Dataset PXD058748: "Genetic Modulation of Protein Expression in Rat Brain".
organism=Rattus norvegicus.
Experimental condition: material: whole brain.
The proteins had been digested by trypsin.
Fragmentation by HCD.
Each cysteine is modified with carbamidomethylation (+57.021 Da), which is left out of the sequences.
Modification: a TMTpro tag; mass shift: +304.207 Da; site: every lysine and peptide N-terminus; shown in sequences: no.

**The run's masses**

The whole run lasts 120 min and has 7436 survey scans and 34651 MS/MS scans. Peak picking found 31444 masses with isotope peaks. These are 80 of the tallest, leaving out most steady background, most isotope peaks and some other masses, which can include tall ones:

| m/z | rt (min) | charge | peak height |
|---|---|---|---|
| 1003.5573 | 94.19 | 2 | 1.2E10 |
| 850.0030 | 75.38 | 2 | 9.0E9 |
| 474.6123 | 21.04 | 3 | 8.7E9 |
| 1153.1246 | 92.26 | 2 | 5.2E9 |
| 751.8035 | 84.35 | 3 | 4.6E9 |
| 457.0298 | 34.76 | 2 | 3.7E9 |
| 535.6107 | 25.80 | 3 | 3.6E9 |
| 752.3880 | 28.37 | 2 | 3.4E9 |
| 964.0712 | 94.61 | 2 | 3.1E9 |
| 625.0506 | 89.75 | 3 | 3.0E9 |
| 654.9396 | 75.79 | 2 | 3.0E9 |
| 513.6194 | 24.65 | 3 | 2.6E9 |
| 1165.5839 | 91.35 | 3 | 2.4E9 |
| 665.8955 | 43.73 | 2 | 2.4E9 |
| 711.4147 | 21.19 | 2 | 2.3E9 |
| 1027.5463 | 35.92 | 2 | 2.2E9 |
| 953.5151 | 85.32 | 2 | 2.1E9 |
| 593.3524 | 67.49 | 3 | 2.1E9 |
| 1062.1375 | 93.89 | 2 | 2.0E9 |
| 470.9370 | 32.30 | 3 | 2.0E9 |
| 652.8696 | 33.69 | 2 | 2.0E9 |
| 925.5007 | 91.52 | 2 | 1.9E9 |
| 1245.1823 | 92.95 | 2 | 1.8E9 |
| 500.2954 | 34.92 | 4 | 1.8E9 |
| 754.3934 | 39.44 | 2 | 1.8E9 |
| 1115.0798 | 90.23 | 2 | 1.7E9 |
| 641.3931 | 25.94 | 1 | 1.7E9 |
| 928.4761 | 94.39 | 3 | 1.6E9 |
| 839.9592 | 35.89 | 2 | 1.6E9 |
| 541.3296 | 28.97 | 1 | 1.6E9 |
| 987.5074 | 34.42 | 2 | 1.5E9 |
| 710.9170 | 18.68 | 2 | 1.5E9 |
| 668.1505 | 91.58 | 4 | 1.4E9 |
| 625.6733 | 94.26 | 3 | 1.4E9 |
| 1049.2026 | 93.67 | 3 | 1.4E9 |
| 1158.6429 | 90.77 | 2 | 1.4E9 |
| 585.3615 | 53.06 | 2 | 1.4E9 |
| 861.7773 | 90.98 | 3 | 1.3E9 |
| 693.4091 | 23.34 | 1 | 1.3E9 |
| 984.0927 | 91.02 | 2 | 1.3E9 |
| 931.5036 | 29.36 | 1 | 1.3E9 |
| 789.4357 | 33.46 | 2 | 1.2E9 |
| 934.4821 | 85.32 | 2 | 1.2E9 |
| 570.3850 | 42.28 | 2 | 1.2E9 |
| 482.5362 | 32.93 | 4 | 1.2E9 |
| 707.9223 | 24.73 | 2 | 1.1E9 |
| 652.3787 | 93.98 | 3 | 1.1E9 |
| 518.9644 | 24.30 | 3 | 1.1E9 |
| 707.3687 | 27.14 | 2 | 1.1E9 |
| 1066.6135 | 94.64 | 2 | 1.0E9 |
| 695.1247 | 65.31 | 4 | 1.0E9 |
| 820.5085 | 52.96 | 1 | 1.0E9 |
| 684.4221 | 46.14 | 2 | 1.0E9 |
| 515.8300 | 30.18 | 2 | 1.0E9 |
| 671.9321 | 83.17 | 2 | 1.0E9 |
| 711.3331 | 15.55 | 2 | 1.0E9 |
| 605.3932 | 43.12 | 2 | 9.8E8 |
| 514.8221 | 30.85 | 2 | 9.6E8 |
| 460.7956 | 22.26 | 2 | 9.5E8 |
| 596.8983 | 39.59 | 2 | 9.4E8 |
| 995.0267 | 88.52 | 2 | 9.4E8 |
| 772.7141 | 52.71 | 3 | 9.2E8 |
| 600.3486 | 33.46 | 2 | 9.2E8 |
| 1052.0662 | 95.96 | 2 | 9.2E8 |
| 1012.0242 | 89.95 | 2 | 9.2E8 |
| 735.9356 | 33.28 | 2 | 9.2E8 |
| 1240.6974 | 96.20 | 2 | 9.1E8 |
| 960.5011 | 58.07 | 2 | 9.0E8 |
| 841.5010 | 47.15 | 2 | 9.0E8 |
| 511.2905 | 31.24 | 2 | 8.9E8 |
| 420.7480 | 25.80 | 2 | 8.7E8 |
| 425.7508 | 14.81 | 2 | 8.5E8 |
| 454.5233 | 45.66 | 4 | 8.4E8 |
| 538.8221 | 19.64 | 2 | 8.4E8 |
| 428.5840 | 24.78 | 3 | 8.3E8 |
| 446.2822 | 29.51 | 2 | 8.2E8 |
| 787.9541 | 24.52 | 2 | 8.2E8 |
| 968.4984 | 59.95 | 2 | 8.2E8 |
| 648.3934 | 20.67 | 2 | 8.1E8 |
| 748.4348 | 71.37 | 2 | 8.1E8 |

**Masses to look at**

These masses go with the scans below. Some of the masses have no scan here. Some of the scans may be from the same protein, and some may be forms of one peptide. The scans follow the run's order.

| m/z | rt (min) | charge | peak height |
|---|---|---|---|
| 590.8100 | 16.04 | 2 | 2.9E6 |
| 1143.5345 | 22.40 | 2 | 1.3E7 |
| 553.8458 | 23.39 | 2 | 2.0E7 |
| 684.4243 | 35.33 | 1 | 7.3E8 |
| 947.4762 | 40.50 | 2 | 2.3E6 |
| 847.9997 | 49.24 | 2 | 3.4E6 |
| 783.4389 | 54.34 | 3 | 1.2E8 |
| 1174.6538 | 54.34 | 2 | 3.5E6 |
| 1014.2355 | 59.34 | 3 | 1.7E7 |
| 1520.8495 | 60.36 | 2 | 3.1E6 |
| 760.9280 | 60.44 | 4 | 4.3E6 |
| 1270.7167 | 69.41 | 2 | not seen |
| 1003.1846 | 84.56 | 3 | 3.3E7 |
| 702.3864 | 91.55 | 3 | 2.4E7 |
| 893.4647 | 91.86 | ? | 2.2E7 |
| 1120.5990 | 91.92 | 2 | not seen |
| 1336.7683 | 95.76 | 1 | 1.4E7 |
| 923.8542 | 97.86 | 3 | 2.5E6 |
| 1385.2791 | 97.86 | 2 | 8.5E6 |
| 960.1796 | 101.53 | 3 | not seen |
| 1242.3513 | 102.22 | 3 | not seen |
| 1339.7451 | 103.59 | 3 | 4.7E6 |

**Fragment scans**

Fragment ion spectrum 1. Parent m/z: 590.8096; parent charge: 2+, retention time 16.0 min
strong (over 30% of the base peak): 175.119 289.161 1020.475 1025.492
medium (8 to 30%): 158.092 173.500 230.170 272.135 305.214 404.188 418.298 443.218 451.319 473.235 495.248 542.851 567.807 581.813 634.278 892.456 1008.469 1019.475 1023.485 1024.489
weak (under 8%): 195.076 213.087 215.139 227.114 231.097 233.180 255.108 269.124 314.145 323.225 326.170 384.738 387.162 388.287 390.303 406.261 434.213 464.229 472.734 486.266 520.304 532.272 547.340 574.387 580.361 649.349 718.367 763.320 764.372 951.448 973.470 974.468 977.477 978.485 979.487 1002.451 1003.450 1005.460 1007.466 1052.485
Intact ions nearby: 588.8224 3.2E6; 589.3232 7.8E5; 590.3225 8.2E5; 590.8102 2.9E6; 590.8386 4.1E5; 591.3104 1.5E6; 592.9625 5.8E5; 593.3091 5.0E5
Suggested sequence: IETEDNR
Confidence in the match: 0.99
Alternative assignments: none in contention
Interpreted peaks: 158.092 -> y1-17, 175.119 -> y1, 272.135 -> y2-17, 289.161 -> y2, 305.214 -> intact tag, 387.162 -> y3-17, 390.303 -> a1, 404.188 -> y3, 418.298 -> b1, 547.340 -> b2, 634.278 -> y5, 763.320 -> y6, 892.456 -> b5

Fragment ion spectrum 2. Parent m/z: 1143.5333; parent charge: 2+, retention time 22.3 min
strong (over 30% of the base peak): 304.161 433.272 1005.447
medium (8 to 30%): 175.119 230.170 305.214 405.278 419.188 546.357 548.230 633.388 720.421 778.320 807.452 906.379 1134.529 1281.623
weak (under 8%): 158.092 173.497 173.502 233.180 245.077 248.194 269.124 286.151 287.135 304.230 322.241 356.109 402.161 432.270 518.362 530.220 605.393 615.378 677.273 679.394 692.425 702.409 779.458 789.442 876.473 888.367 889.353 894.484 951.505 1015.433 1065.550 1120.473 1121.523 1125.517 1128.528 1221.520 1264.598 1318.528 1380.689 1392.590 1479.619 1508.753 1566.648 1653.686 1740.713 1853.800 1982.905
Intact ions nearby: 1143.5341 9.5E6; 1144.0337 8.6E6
Suggested sequence: QLSSSSGNTDVQTEEDER
Confidence in the match: 0.99
Alternative assignments: none in contention
Interpreted peaks: 158.092 -> y1-17, 175.119 -> y1, 245.077 -> internal ED, 286.151 -> y2-18, 287.135 -> y2-17, 304.161 -> y2, 305.214 -> intact tag, 402.161 -> y3-17, 405.278 -> a1, 419.188 -> y3, 433.272 -> b1, 518.362 -> a2, 530.220 -> y4-18, 546.357 -> b2, 548.230 -> y4, 605.393 -> a3, 615.378 -> b3-18, 633.388 -> b3, 677.273 -> y5, 692.425 -> a4, 702.409 -> b4-18, 720.421 -> b4, 778.320 -> y6, 779.458 -> a5, 789.442 -> b5-18, 807.452 -> b5, 876.473 -> b6-18, 888.367 -> y7-18, 889.353 -> y7-17, 894.484 -> b6, 906.379 -> y7, 951.505 -> b7, 1005.447 -> y8, 1065.550 -> b8, 1120.473 -> y9, 1134.529 -> prec-18^2, 1221.520 -> y10, 1264.598 -> b10-17, 1281.623 -> b10, 1318.528 -> y11-17, 1380.689 -> b11, 1392.590 -> y12, 1479.619 -> y13, 1508.753 -> b12, 1566.648 -> y14, 1653.686 -> y15, 1740.713 -> y16, 1853.800 -> y17, 1982.905 -> b16

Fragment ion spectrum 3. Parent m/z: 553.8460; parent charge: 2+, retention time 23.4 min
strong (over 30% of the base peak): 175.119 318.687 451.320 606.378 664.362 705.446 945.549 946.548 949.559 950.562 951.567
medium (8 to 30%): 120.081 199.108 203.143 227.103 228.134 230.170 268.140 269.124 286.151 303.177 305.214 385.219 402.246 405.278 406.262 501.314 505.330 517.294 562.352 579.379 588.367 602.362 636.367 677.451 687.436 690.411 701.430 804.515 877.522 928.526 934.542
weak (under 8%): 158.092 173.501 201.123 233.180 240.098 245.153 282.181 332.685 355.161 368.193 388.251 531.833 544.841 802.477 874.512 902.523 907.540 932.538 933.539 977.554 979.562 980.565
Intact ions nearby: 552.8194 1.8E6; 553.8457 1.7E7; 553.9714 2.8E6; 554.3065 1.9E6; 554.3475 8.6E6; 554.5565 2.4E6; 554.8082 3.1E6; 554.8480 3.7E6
Suggested sequence: TVTVVQR
Confidence in the match: 0.99
Alternative assignments: none in contention
Interpreted peaks: 158.092 -> y1-17, 175.119 -> y1, 286.151 -> y2-17, 303.177 -> y2, 305.214 -> intact tag, 385.219 -> y3-17, 402.246 -> y3, 406.262 -> b1, 501.314 -> y4, 505.330 -> b2, 544.841 -> prec-18^2, 588.367 -> b3-18, 602.362 -> y5, 606.378 -> b3, 677.451 -> a4, 687.436 -> b4-18, 701.430 -> y6, 705.446 -> b4, 804.515 -> b5

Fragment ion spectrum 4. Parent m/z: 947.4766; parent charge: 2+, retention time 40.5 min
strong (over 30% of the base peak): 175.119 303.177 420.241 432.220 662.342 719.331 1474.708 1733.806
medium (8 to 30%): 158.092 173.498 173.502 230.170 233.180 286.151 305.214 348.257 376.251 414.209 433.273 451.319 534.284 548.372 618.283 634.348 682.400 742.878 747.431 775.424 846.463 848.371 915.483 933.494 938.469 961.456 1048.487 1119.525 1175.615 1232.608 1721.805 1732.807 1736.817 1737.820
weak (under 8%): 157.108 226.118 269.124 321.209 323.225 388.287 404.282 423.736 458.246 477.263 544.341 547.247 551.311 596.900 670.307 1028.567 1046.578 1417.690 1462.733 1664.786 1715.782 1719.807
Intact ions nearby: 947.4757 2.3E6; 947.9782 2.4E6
Suggested sequence: DGGQLASIETADEQR
Confidence in the match: 0.99
Alternative assignments: none in contention
Interpreted peaks: 157.108 -> y1-18, 158.092 -> y1-17, 175.119 -> y1, 286.151 -> y2-17, 303.177 -> y2, 305.214 -> intact tag, 414.209 -> y3-18, 420.241 -> b1, 432.220 -> y3, 477.263 -> b2, 534.284 -> b3, 547.247 -> y4, 618.283 -> y5, 634.348 -> a4, 662.342 -> b4, 719.331 -> y6, 747.431 -> a5, 775.424 -> b5, 846.463 -> b6, 848.371 -> y7, 915.483 -> b7-18, 933.494 -> b7, 938.469 -> prec-18^2, 961.456 -> y8, 1028.567 -> b8-18, 1046.578 -> b8, 1048.487 -> y9, 1119.525 -> y10, 1175.615 -> b9, 1232.608 -> y11, 1417.690 -> y13, 1462.733 -> b12, 1474.708 -> y14

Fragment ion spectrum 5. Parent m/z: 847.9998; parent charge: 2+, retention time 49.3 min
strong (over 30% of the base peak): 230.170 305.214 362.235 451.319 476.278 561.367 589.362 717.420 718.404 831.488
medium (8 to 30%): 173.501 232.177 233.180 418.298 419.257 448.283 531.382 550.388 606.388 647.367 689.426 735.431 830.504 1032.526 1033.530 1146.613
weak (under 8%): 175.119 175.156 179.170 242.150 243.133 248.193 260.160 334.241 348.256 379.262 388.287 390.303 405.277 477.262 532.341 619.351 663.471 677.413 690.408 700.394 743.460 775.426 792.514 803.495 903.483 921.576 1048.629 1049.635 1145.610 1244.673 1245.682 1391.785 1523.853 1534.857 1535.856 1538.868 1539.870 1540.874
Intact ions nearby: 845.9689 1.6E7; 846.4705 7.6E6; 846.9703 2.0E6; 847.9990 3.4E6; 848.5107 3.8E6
Suggested sequence: NLDQQELVK
Confidence in the match: 0.90
Alternative assignments: none in contention
Interpreted peaks: 305.214 -> intact tag, 419.257 -> b1, 451.319 -> y1, 532.341 -> b2, 550.388 -> y2, 647.367 -> b3, 663.471 -> y3, 775.426 -> b4, 792.514 -> y4, 903.483 -> b5, 1032.526 -> b6, 1033.530 -> b6 13C, 1048.629 -> y6, 1049.635 -> y6 13C, 1145.610 -> b7, 1244.673 -> b8

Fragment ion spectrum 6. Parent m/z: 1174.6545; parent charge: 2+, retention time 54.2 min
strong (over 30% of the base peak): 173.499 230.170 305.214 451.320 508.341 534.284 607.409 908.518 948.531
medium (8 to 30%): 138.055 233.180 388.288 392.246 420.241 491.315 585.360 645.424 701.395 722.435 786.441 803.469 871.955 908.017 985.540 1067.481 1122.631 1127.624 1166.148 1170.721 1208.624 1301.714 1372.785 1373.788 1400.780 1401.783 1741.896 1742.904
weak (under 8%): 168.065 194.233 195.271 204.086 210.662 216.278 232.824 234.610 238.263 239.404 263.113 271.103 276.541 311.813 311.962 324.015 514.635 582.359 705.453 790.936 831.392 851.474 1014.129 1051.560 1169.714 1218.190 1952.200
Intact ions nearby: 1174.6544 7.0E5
Suggested sequence: NDIRPLSNSVPEDVGK
Confidence in the match: 0.99
Alternative assignments: none in contention
Interpreted peaks: 305.214 -> intact tag, 451.320 -> y1, 491.315 -> y2-17, 508.341 -> y2, 534.284 -> b2, 607.409 -> y3, 722.435 -> y4, 786.441 -> b4-17, 803.469 -> b4, 851.474 -> y5, 908.017 -> y14^2, 948.531 -> y6, 1166.148 -> prec-17^2, 1301.714 -> b9, 1372.785 -> a10, 1400.780 -> b10, 1741.896 -> b13

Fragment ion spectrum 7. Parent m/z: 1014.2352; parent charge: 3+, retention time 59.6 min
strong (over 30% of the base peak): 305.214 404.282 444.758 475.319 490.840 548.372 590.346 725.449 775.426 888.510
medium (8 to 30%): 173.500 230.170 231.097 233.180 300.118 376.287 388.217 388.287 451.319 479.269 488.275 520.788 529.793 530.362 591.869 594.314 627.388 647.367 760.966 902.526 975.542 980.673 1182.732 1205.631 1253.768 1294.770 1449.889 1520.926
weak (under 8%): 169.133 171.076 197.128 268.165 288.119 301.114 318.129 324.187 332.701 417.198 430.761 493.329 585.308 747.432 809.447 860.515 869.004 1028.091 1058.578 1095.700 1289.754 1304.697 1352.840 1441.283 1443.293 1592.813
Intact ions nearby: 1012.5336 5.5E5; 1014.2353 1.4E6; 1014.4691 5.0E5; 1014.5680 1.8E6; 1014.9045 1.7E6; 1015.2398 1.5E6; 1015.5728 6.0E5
Suggested sequence: VADGQISTEVSEAPVASDKPK
Confidence in the match: 0.99
Alternative assignments: none in contention
Interpreted peaks: 169.133 -> internal PV-28, 197.128 -> internal PV, 231.097 -> internal TE, 268.165 -> internal APV, 288.119 -> internal SEA, 300.118 -> internal STE-18, 301.114 -> internal DGQ, 305.214 -> intact tag, 318.129 -> internal STE, 376.287 -> a1, 404.282 -> b1, 417.198 -> internal STEV, 451.319 -> y1, 475.319 -> b2, 490.840 -> y3^2, 530.362 -> y2-18, 548.372 -> y2, 590.346 -> b3, 591.869 -> y5^2, 627.388 -> y6^2, 647.367 -> b4, 725.449 -> y8^2, 747.432 -> a5, 760.966 -> y9^2, 775.426 -> b5, 860.515 -> a6, 869.004 -> y11^2, 888.510 -> b6, 902.526 -> internal PVASDK, 975.542 -> b7, 980.673 -> y3, 1058.578 -> b8-18, 1095.700 -> y4, 1182.732 -> y5, 1205.631 -> b9, 1253.768 -> y6, 1304.697 -> b10, 1352.840 -> y7, 1449.889 -> y8, 1520.926 -> y9

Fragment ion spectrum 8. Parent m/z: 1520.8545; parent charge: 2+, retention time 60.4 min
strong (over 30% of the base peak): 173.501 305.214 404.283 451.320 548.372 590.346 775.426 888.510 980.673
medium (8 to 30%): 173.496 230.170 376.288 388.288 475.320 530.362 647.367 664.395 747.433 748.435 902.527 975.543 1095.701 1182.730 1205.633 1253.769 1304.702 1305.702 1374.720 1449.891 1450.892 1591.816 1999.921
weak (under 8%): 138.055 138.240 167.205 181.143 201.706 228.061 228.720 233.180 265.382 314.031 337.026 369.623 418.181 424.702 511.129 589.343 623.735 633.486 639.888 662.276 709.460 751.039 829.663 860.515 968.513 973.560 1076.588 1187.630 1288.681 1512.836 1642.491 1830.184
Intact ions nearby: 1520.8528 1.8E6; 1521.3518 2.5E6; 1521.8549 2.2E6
Same neutral mass as scan 7, at another charge. The peaks in common include that scan's b10, y1, y2, y3, y4, y5, y6 and y8.
Suggested sequence: VADGQISTEVSEAPVASDKPK
Confidence in the match: 0.99
Alternative assignments: none in contention
Interpreted peaks: 305.214 -> intact tag, 376.288 -> a1, 404.283 -> b1, 451.320 -> y1, 475.320 -> b2, 530.362 -> y2-18, 548.372 -> y2, 590.346 -> b3, 647.367 -> b4, 747.433 -> a5, 775.426 -> b5, 860.515 -> a6, 888.510 -> b6, 902.527 -> internal PVASDK, 975.543 -> b7, 980.673 -> y3, 1076.588 -> b8, 1095.701 -> y4, 1182.730 -> y5, 1187.630 -> b9-18, 1205.633 -> b9, 1253.769 -> y6, 1304.702 -> b10, 1305.702 -> b10 13C, 1449.891 -> y8, 1450.892 -> y8 13C, 1591.816 -> b13

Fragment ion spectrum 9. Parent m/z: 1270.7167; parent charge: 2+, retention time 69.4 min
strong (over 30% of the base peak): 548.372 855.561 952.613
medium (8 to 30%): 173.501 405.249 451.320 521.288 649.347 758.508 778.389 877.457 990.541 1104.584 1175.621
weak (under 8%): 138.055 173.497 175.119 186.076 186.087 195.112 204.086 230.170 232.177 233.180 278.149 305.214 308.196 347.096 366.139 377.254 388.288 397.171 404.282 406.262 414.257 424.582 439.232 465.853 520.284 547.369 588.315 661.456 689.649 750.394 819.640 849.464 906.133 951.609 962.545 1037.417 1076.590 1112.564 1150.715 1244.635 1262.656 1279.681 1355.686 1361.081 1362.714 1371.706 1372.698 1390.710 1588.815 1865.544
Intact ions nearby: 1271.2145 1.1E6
Suggested sequence: TDQEVLNASQPTPPPLPK
Confidence in the match: 0.99
Alternative assignments: none in contention
Interpreted peaks: 186.087 -> internal NA, 195.112 -> internal PP, 305.214 -> intact tag, 308.196 -> internal PPL, 405.249 -> internal PPPL, 406.262 -> b1, 451.320 -> y1, 521.288 -> b2, 548.372 -> y2, 649.347 -> b3, 661.456 -> y3, 750.394 -> a4, 758.508 -> y4, 778.389 -> b4, 849.464 -> a5, 855.561 -> y5, 877.457 -> b5, 952.613 -> y6, 962.545 -> a6, 990.541 -> b6, 1076.590 -> a7, 1104.584 -> b7, 1150.715 -> y8, 1175.621 -> b8, 1244.635 -> b9-18, 1262.656 -> b9, 1362.714 -> a10, 1372.698 -> b10-18, 1390.710 -> b10, 1588.815 -> b12

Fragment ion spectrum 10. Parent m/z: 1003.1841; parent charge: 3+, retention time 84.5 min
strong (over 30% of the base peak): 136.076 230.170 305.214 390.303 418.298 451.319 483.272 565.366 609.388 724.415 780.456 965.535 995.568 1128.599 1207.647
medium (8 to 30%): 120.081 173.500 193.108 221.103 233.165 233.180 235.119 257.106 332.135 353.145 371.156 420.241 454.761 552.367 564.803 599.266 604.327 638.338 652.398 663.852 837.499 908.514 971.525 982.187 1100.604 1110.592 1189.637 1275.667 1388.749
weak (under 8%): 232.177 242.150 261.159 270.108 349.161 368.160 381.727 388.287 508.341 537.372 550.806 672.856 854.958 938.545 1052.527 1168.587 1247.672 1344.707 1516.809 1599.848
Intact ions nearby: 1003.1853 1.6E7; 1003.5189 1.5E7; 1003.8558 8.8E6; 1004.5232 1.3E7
Suggested sequence: LFSQQGYFLQM[Oxidation]HPDGTIDGTK
Confidence in the match: 0.99
Alternative assignments: none in contention
Interpreted peaks: 120.081 -> F immonium, 136.076 -> Y immonium, 233.165 -> internal FL-28, 235.119 -> internal HP, 242.150 -> internal LQ, 261.159 -> internal FL, 270.108 -> internal PDG, 305.214 -> intact tag, 368.160 -> internal GYF, 371.156 -> internal PDGT, 390.303 -> a1, 418.298 -> b1, 451.319 -> y1, 537.372 -> a2, 552.367 -> y2, 565.366 -> b2, 599.266 -> internal PDGTID, 604.327 -> y9^2, 609.388 -> y3, 652.398 -> b3, 663.852 -> y10-18^2, 672.856 -> y10^2, 724.415 -> y4, 780.456 -> b4, 837.499 -> y5, 908.514 -> b5, 938.545 -> y6, 965.535 -> b6, 995.568 -> y7, 1100.604 -> a7, 1110.592 -> y8, 1128.599 -> b7, 1189.637 -> y9-18, 1207.647 -> y9, 1247.672 -> a8, 1275.667 -> b8, 1344.707 -> y10, 1388.749 -> b9, 1516.809 -> b10, 1599.848 -> b11-64

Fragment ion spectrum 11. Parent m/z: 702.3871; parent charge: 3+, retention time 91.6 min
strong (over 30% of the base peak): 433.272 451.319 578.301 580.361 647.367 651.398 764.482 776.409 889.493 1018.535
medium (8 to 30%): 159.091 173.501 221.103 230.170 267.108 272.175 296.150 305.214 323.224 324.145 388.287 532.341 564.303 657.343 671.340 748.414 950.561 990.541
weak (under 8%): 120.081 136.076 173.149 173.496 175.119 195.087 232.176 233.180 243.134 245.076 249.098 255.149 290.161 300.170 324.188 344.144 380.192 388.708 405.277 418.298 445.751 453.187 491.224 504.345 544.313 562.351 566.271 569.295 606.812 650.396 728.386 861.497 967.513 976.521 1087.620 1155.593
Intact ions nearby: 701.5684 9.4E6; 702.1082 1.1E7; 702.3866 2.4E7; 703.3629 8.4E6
Suggested sequence: QVDELEHWIAEK
Confidence in the match: 0.99
Alternative assignments: none in contention
Interpreted peaks: 159.091 -> W immonium, 243.134 -> internal EL, 245.076 -> internal DE, 249.098 -> internal EH-18, 267.108 -> internal EH, 272.175 -> internal WI-28, 296.150 -> internal HW-28, 300.170 -> internal WI, 305.214 -> intact tag, 324.145 -> internal HW, 344.144 -> internal VDE, 380.192 -> internal LEH, 405.277 -> a1, 433.272 -> b1, 451.319 -> y1, 453.187 -> internal EHW, 504.345 -> a2, 532.341 -> b2, 544.313 -> y6^2, 562.351 -> y2-18, 566.271 -> internal LEHW, 569.295 -> b7-18^2, 578.301 -> b7^2, 580.361 -> y2, 647.367 -> b3, 651.398 -> y3, 671.340 -> b8^2, 748.414 -> a4, 764.482 -> y4, 776.409 -> b4, 861.497 -> a5, 889.493 -> b5, 950.561 -> y5, 990.541 -> a6, 1018.535 -> b6, 1087.620 -> y6, 1155.593 -> b7

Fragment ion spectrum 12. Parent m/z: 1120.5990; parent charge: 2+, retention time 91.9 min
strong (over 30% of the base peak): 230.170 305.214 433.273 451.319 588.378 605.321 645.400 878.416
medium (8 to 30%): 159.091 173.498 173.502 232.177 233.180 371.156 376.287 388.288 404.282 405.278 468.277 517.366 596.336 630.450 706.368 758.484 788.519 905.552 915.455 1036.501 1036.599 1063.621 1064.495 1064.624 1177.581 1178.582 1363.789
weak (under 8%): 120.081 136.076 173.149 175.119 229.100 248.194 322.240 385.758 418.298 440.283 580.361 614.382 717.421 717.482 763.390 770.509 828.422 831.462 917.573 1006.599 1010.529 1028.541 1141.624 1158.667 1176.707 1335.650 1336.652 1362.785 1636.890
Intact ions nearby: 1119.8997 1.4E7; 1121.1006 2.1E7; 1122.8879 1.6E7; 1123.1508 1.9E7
Suggested sequence: QGDTGDWIGTFLGHK
Confidence in the match: 0.99
Alternative assignments: none in contention
Interpreted peaks: 120.081 -> F immonium, 159.091 -> W immonium, 305.214 -> intact tag, 405.278 -> a1, 433.273 -> b1, 451.319 -> y1, 588.378 -> y2, 605.321 -> b3, 645.400 -> y3, 706.368 -> b4, 758.484 -> y4, 763.390 -> b5, 878.416 -> b6, 905.552 -> y5, 1006.599 -> y6, 1036.501 -> a7, 1063.621 -> y7, 1064.495 -> b7, 1064.624 -> y7 13C, 1176.707 -> y8, 1177.581 -> b8, 1178.582 -> b8 13C, 1335.650 -> b10, 1336.652 -> b10 13C, 1362.785 -> y9

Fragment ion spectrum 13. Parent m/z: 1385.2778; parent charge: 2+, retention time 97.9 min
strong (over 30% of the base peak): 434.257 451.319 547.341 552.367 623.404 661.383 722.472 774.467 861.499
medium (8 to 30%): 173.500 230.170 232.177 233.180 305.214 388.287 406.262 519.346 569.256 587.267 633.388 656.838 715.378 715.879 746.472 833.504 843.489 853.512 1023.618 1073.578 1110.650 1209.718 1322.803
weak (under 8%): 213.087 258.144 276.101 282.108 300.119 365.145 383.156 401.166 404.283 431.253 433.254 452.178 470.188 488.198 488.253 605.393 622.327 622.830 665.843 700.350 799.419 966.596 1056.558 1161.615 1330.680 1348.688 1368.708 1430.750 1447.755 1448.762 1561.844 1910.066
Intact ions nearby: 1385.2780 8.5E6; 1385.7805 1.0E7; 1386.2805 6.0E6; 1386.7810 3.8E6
Suggested sequence: EINLSPDSTSVIVSGLMVATK
Confidence in the match: 0.99
Alternative assignments: none in contention
Interpreted peaks: 213.087 -> internal PD, 258.144 -> internal SGL, 282.108 -> internal SPD-18, 300.119 -> internal SPD, 305.214 -> intact tag, 401.166 -> internal PDST, 406.262 -> a1, 434.257 -> b1, 451.319 -> y1, 488.198 -> internal PDSTS, 519.346 -> a2, 547.341 -> b2, 552.367 -> y2, 587.267 -> internal PDSTSV, 605.393 -> y3-18, 623.404 -> y3, 633.388 -> a3, 661.383 -> b3, 722.472 -> y4, 746.472 -> a4, 774.467 -> b4, 833.504 -> a5, 843.489 -> b5-18, 853.512 -> y5, 861.499 -> b5, 966.596 -> y6, 1023.618 -> y7, 1056.558 -> b7-17, 1073.578 -> b7, 1110.650 -> y8, 1209.718 -> y9, 1322.803 -> y10, 1330.680 -> b10-18, 1348.688 -> b10, 1447.755 -> b11, 1448.762 -> b11 13C

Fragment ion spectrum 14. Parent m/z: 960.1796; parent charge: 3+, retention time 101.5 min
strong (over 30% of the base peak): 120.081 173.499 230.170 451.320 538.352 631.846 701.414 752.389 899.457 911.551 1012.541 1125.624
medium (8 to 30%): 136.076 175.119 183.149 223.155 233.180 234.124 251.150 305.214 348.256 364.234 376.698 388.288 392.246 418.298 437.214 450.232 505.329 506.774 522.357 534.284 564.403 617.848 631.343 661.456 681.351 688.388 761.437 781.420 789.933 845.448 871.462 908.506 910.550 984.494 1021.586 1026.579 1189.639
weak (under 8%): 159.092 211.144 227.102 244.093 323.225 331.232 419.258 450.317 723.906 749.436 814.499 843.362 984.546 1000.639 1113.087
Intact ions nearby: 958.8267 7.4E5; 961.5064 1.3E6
Suggested sequence: NDFAFILHLADQYDPLYSK
Confidence in the match: 0.99
Alternative assignments: none in contention
Interpreted peaks: 120.081 -> F immonium, 136.076 -> Y immonium, 183.149 -> internal PL-28, 211.144 -> internal PL, 223.155 -> internal LH-28, 244.093 -> internal DQ, 251.150 -> internal LH, 305.214 -> intact tag, 364.234 -> internal ILH, 419.258 -> b1, 437.214 -> internal HLAD, 451.320 -> y1, 534.284 -> b2, 538.352 -> y2, 631.846 -> b8^2, 681.351 -> b3, 688.388 -> b9^2, 701.414 -> y3, 723.906 -> b10^2, 752.389 -> b4, 781.420 -> b11^2, 814.499 -> y4, 845.448 -> b12^2, 871.462 -> a5, 899.457 -> b5, 911.551 -> y5, 984.494 -> b14^2, 984.546 -> a6, 1012.541 -> b6, 1026.579 -> y6, 1125.624 -> b7, 1189.639 -> y7

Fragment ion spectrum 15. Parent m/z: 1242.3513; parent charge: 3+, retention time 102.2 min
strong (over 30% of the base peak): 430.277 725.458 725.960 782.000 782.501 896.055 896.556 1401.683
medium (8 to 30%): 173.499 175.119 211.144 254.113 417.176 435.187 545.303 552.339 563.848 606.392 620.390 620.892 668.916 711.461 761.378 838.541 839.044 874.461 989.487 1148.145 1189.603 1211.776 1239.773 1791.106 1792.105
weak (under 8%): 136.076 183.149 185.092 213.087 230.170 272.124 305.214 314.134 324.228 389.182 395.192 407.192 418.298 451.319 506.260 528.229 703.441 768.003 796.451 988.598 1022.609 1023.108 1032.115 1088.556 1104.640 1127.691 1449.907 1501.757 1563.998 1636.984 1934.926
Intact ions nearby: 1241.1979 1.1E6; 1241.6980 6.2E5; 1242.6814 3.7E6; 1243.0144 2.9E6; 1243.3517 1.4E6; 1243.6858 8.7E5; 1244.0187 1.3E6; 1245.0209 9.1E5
Suggested sequence: LERPLVNLPLLLDPSSYVPDTVDLTDDALAR
Confidence in the match: 0.99
Alternative assignments: none in contention
Interpreted peaks: 136.076 -> Y immonium, 175.119 -> y1, 183.149 -> internal PL-28, 185.092 -> internal PS, 211.144 -> internal PL, 213.087 -> internal DP, 254.113 -> internal PSS-18, 272.124 -> internal PSS, 305.214 -> intact tag, 314.134 -> internal PDT, 324.228 -> internal LPL, 418.298 -> b1, 430.277 -> y4, 435.187 -> internal PSSY, 528.229 -> internal PDTVD, 545.303 -> y5, 552.339 -> internal PLLLD, 563.848 -> b7^2, 620.390 -> b8^2, 620.892 -> b8^2 13C, 668.916 -> b9^2, 703.441 -> b3, 725.458 -> b10^2, 725.960 -> b10^2 13C, 761.378 -> y7, 782.000 -> b11^2, 782.501 -> b11^2 13C, 838.541 -> b12^2, 839.044 -> b12^2 13C, 874.461 -> y8, 896.055 -> b13^2, 896.556 -> b5-17, 989.487 -> y9, 1022.609 -> b16-18^2, 1023.108 -> b16-17^2, 1088.556 -> y10, 1104.640 -> b17-17^2, 1189.603 -> y11, 1211.776 -> a8, 1239.773 -> b8, 1401.683 -> y13, 1449.907 -> b10, 1791.106 -> b13, 1792.105 -> b13 13C, 1934.926 -> y18

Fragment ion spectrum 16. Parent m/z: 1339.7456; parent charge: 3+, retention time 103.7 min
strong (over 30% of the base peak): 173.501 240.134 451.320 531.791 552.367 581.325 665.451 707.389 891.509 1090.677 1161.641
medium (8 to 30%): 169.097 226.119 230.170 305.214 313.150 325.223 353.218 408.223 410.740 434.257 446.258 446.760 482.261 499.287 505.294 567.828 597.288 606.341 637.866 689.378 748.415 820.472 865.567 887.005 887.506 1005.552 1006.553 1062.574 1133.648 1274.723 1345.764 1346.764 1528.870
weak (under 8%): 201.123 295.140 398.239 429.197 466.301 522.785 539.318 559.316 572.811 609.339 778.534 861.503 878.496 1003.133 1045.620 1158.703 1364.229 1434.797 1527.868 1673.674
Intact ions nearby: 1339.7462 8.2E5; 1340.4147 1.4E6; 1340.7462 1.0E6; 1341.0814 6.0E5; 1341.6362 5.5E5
Suggested sequence: EATTLANGVLASLNLPAAIEDVSGDTVPQSILTK
Confidence in the match: 0.99
Alternative assignments: none in contention
Interpreted peaks: 169.097 -> internal PA, 201.123 -> internal SL, 226.119 -> internal PQ, 240.134 -> internal PAA, 295.140 -> internal PQS-18, 305.214 -> intact tag, 313.150 -> internal PQS, 353.218 -> internal LPAA, 429.197 -> internal AIED, 434.257 -> b1, 451.320 -> y1, 482.261 -> internal PAAIE, 505.294 -> b2, 539.318 -> internal PQSIL, 552.367 -> y2, 597.288 -> internal PAAIED, 606.341 -> b3, 665.451 -> y3, 689.378 -> b4-18, 707.389 -> b4, 778.534 -> y4, 820.472 -> b5, 865.567 -> y5, 891.509 -> b6, 1005.552 -> b7, 1006.553 -> b7 13C, 1062.574 -> b8, 1090.677 -> y7, 1133.648 -> a9, 1161.641 -> b9, 1274.723 -> b10, 1345.764 -> b11, 1527.868 -> b13-18, 1528.870 -> b13-18 13C

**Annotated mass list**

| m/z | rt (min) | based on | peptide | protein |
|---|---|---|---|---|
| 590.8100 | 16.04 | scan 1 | IETEDNR | Sptbn4 |
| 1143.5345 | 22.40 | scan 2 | QLSSSSGNTDVQTEEDER | Rsn |
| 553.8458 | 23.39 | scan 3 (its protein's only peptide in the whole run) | TVTVVQR | Rbm22 (rests on one peptide) |
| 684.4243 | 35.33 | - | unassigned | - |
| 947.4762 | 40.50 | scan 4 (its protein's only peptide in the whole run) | DGGQLASIETADEQR | Layn (rests on one peptide) |
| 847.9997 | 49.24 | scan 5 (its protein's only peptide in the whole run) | NLDQQELVK | Rnf166 (rests on one peptide) |
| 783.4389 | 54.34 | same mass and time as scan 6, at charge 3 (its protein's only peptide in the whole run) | NDIRPLSNSVPEDVGK | Sgtb (rests on one peptide) |
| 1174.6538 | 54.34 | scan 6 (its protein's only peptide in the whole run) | NDIRPLSNSVPEDVGK | Sgtb (rests on one peptide) |
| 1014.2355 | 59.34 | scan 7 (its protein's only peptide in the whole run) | VADGQISTEVSEAPVASDKPK | Slc6a1 (rests on one peptide) |
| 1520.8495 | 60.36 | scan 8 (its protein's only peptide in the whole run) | VADGQISTEVSEAPVASDKPK | Slc6a1 (rests on one peptide) |
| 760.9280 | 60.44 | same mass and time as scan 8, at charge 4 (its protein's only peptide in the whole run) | VADGQISTEVSEAPVASDKPK | Slc6a1 (rests on one peptide) |
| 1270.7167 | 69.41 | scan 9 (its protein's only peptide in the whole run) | TDQEVLNASQPTPPPLPK | Peak1 (rests on one peptide) |
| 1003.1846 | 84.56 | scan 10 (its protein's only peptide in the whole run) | LFSQQGYFLQM[Oxidation]HPDGTIDGTK | Fgf12 (rests on one peptide) |
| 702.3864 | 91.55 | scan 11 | QVDELEHWIAEK | Sptbn4 |
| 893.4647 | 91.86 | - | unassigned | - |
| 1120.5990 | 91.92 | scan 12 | QGDTGDWIGTFLGHK | Strap |
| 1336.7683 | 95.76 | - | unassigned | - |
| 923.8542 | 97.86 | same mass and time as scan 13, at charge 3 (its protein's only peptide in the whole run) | EINLSPDSTSVIVSGLMVATK | Fn1 (rests on one peptide) |
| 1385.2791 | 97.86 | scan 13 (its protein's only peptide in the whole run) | EINLSPDSTSVIVSGLMVATK | Fn1 (rests on one peptide) |
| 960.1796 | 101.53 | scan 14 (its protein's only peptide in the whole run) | NDFAFILHLADQYDPLYSK | Lrrc8b (rests on one peptide) |
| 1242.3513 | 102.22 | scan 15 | LERPLVNLPLLLDPSSYVPDTVDLTDDALAR | Pank4 |
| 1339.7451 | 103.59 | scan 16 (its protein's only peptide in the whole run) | EATTLANGVLASLNLPAAIEDVSGDTVPQSILTK | Pdcd6ip (rests on one peptide) |

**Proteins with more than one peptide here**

- Scans 1 and 11: 2 peptides of Spectrin, beta, non-erythrocytic 4 (Sptbn4, A0A0G2K677). These scans cover residues 220-226 and 1779-1790 of its 2609 residues.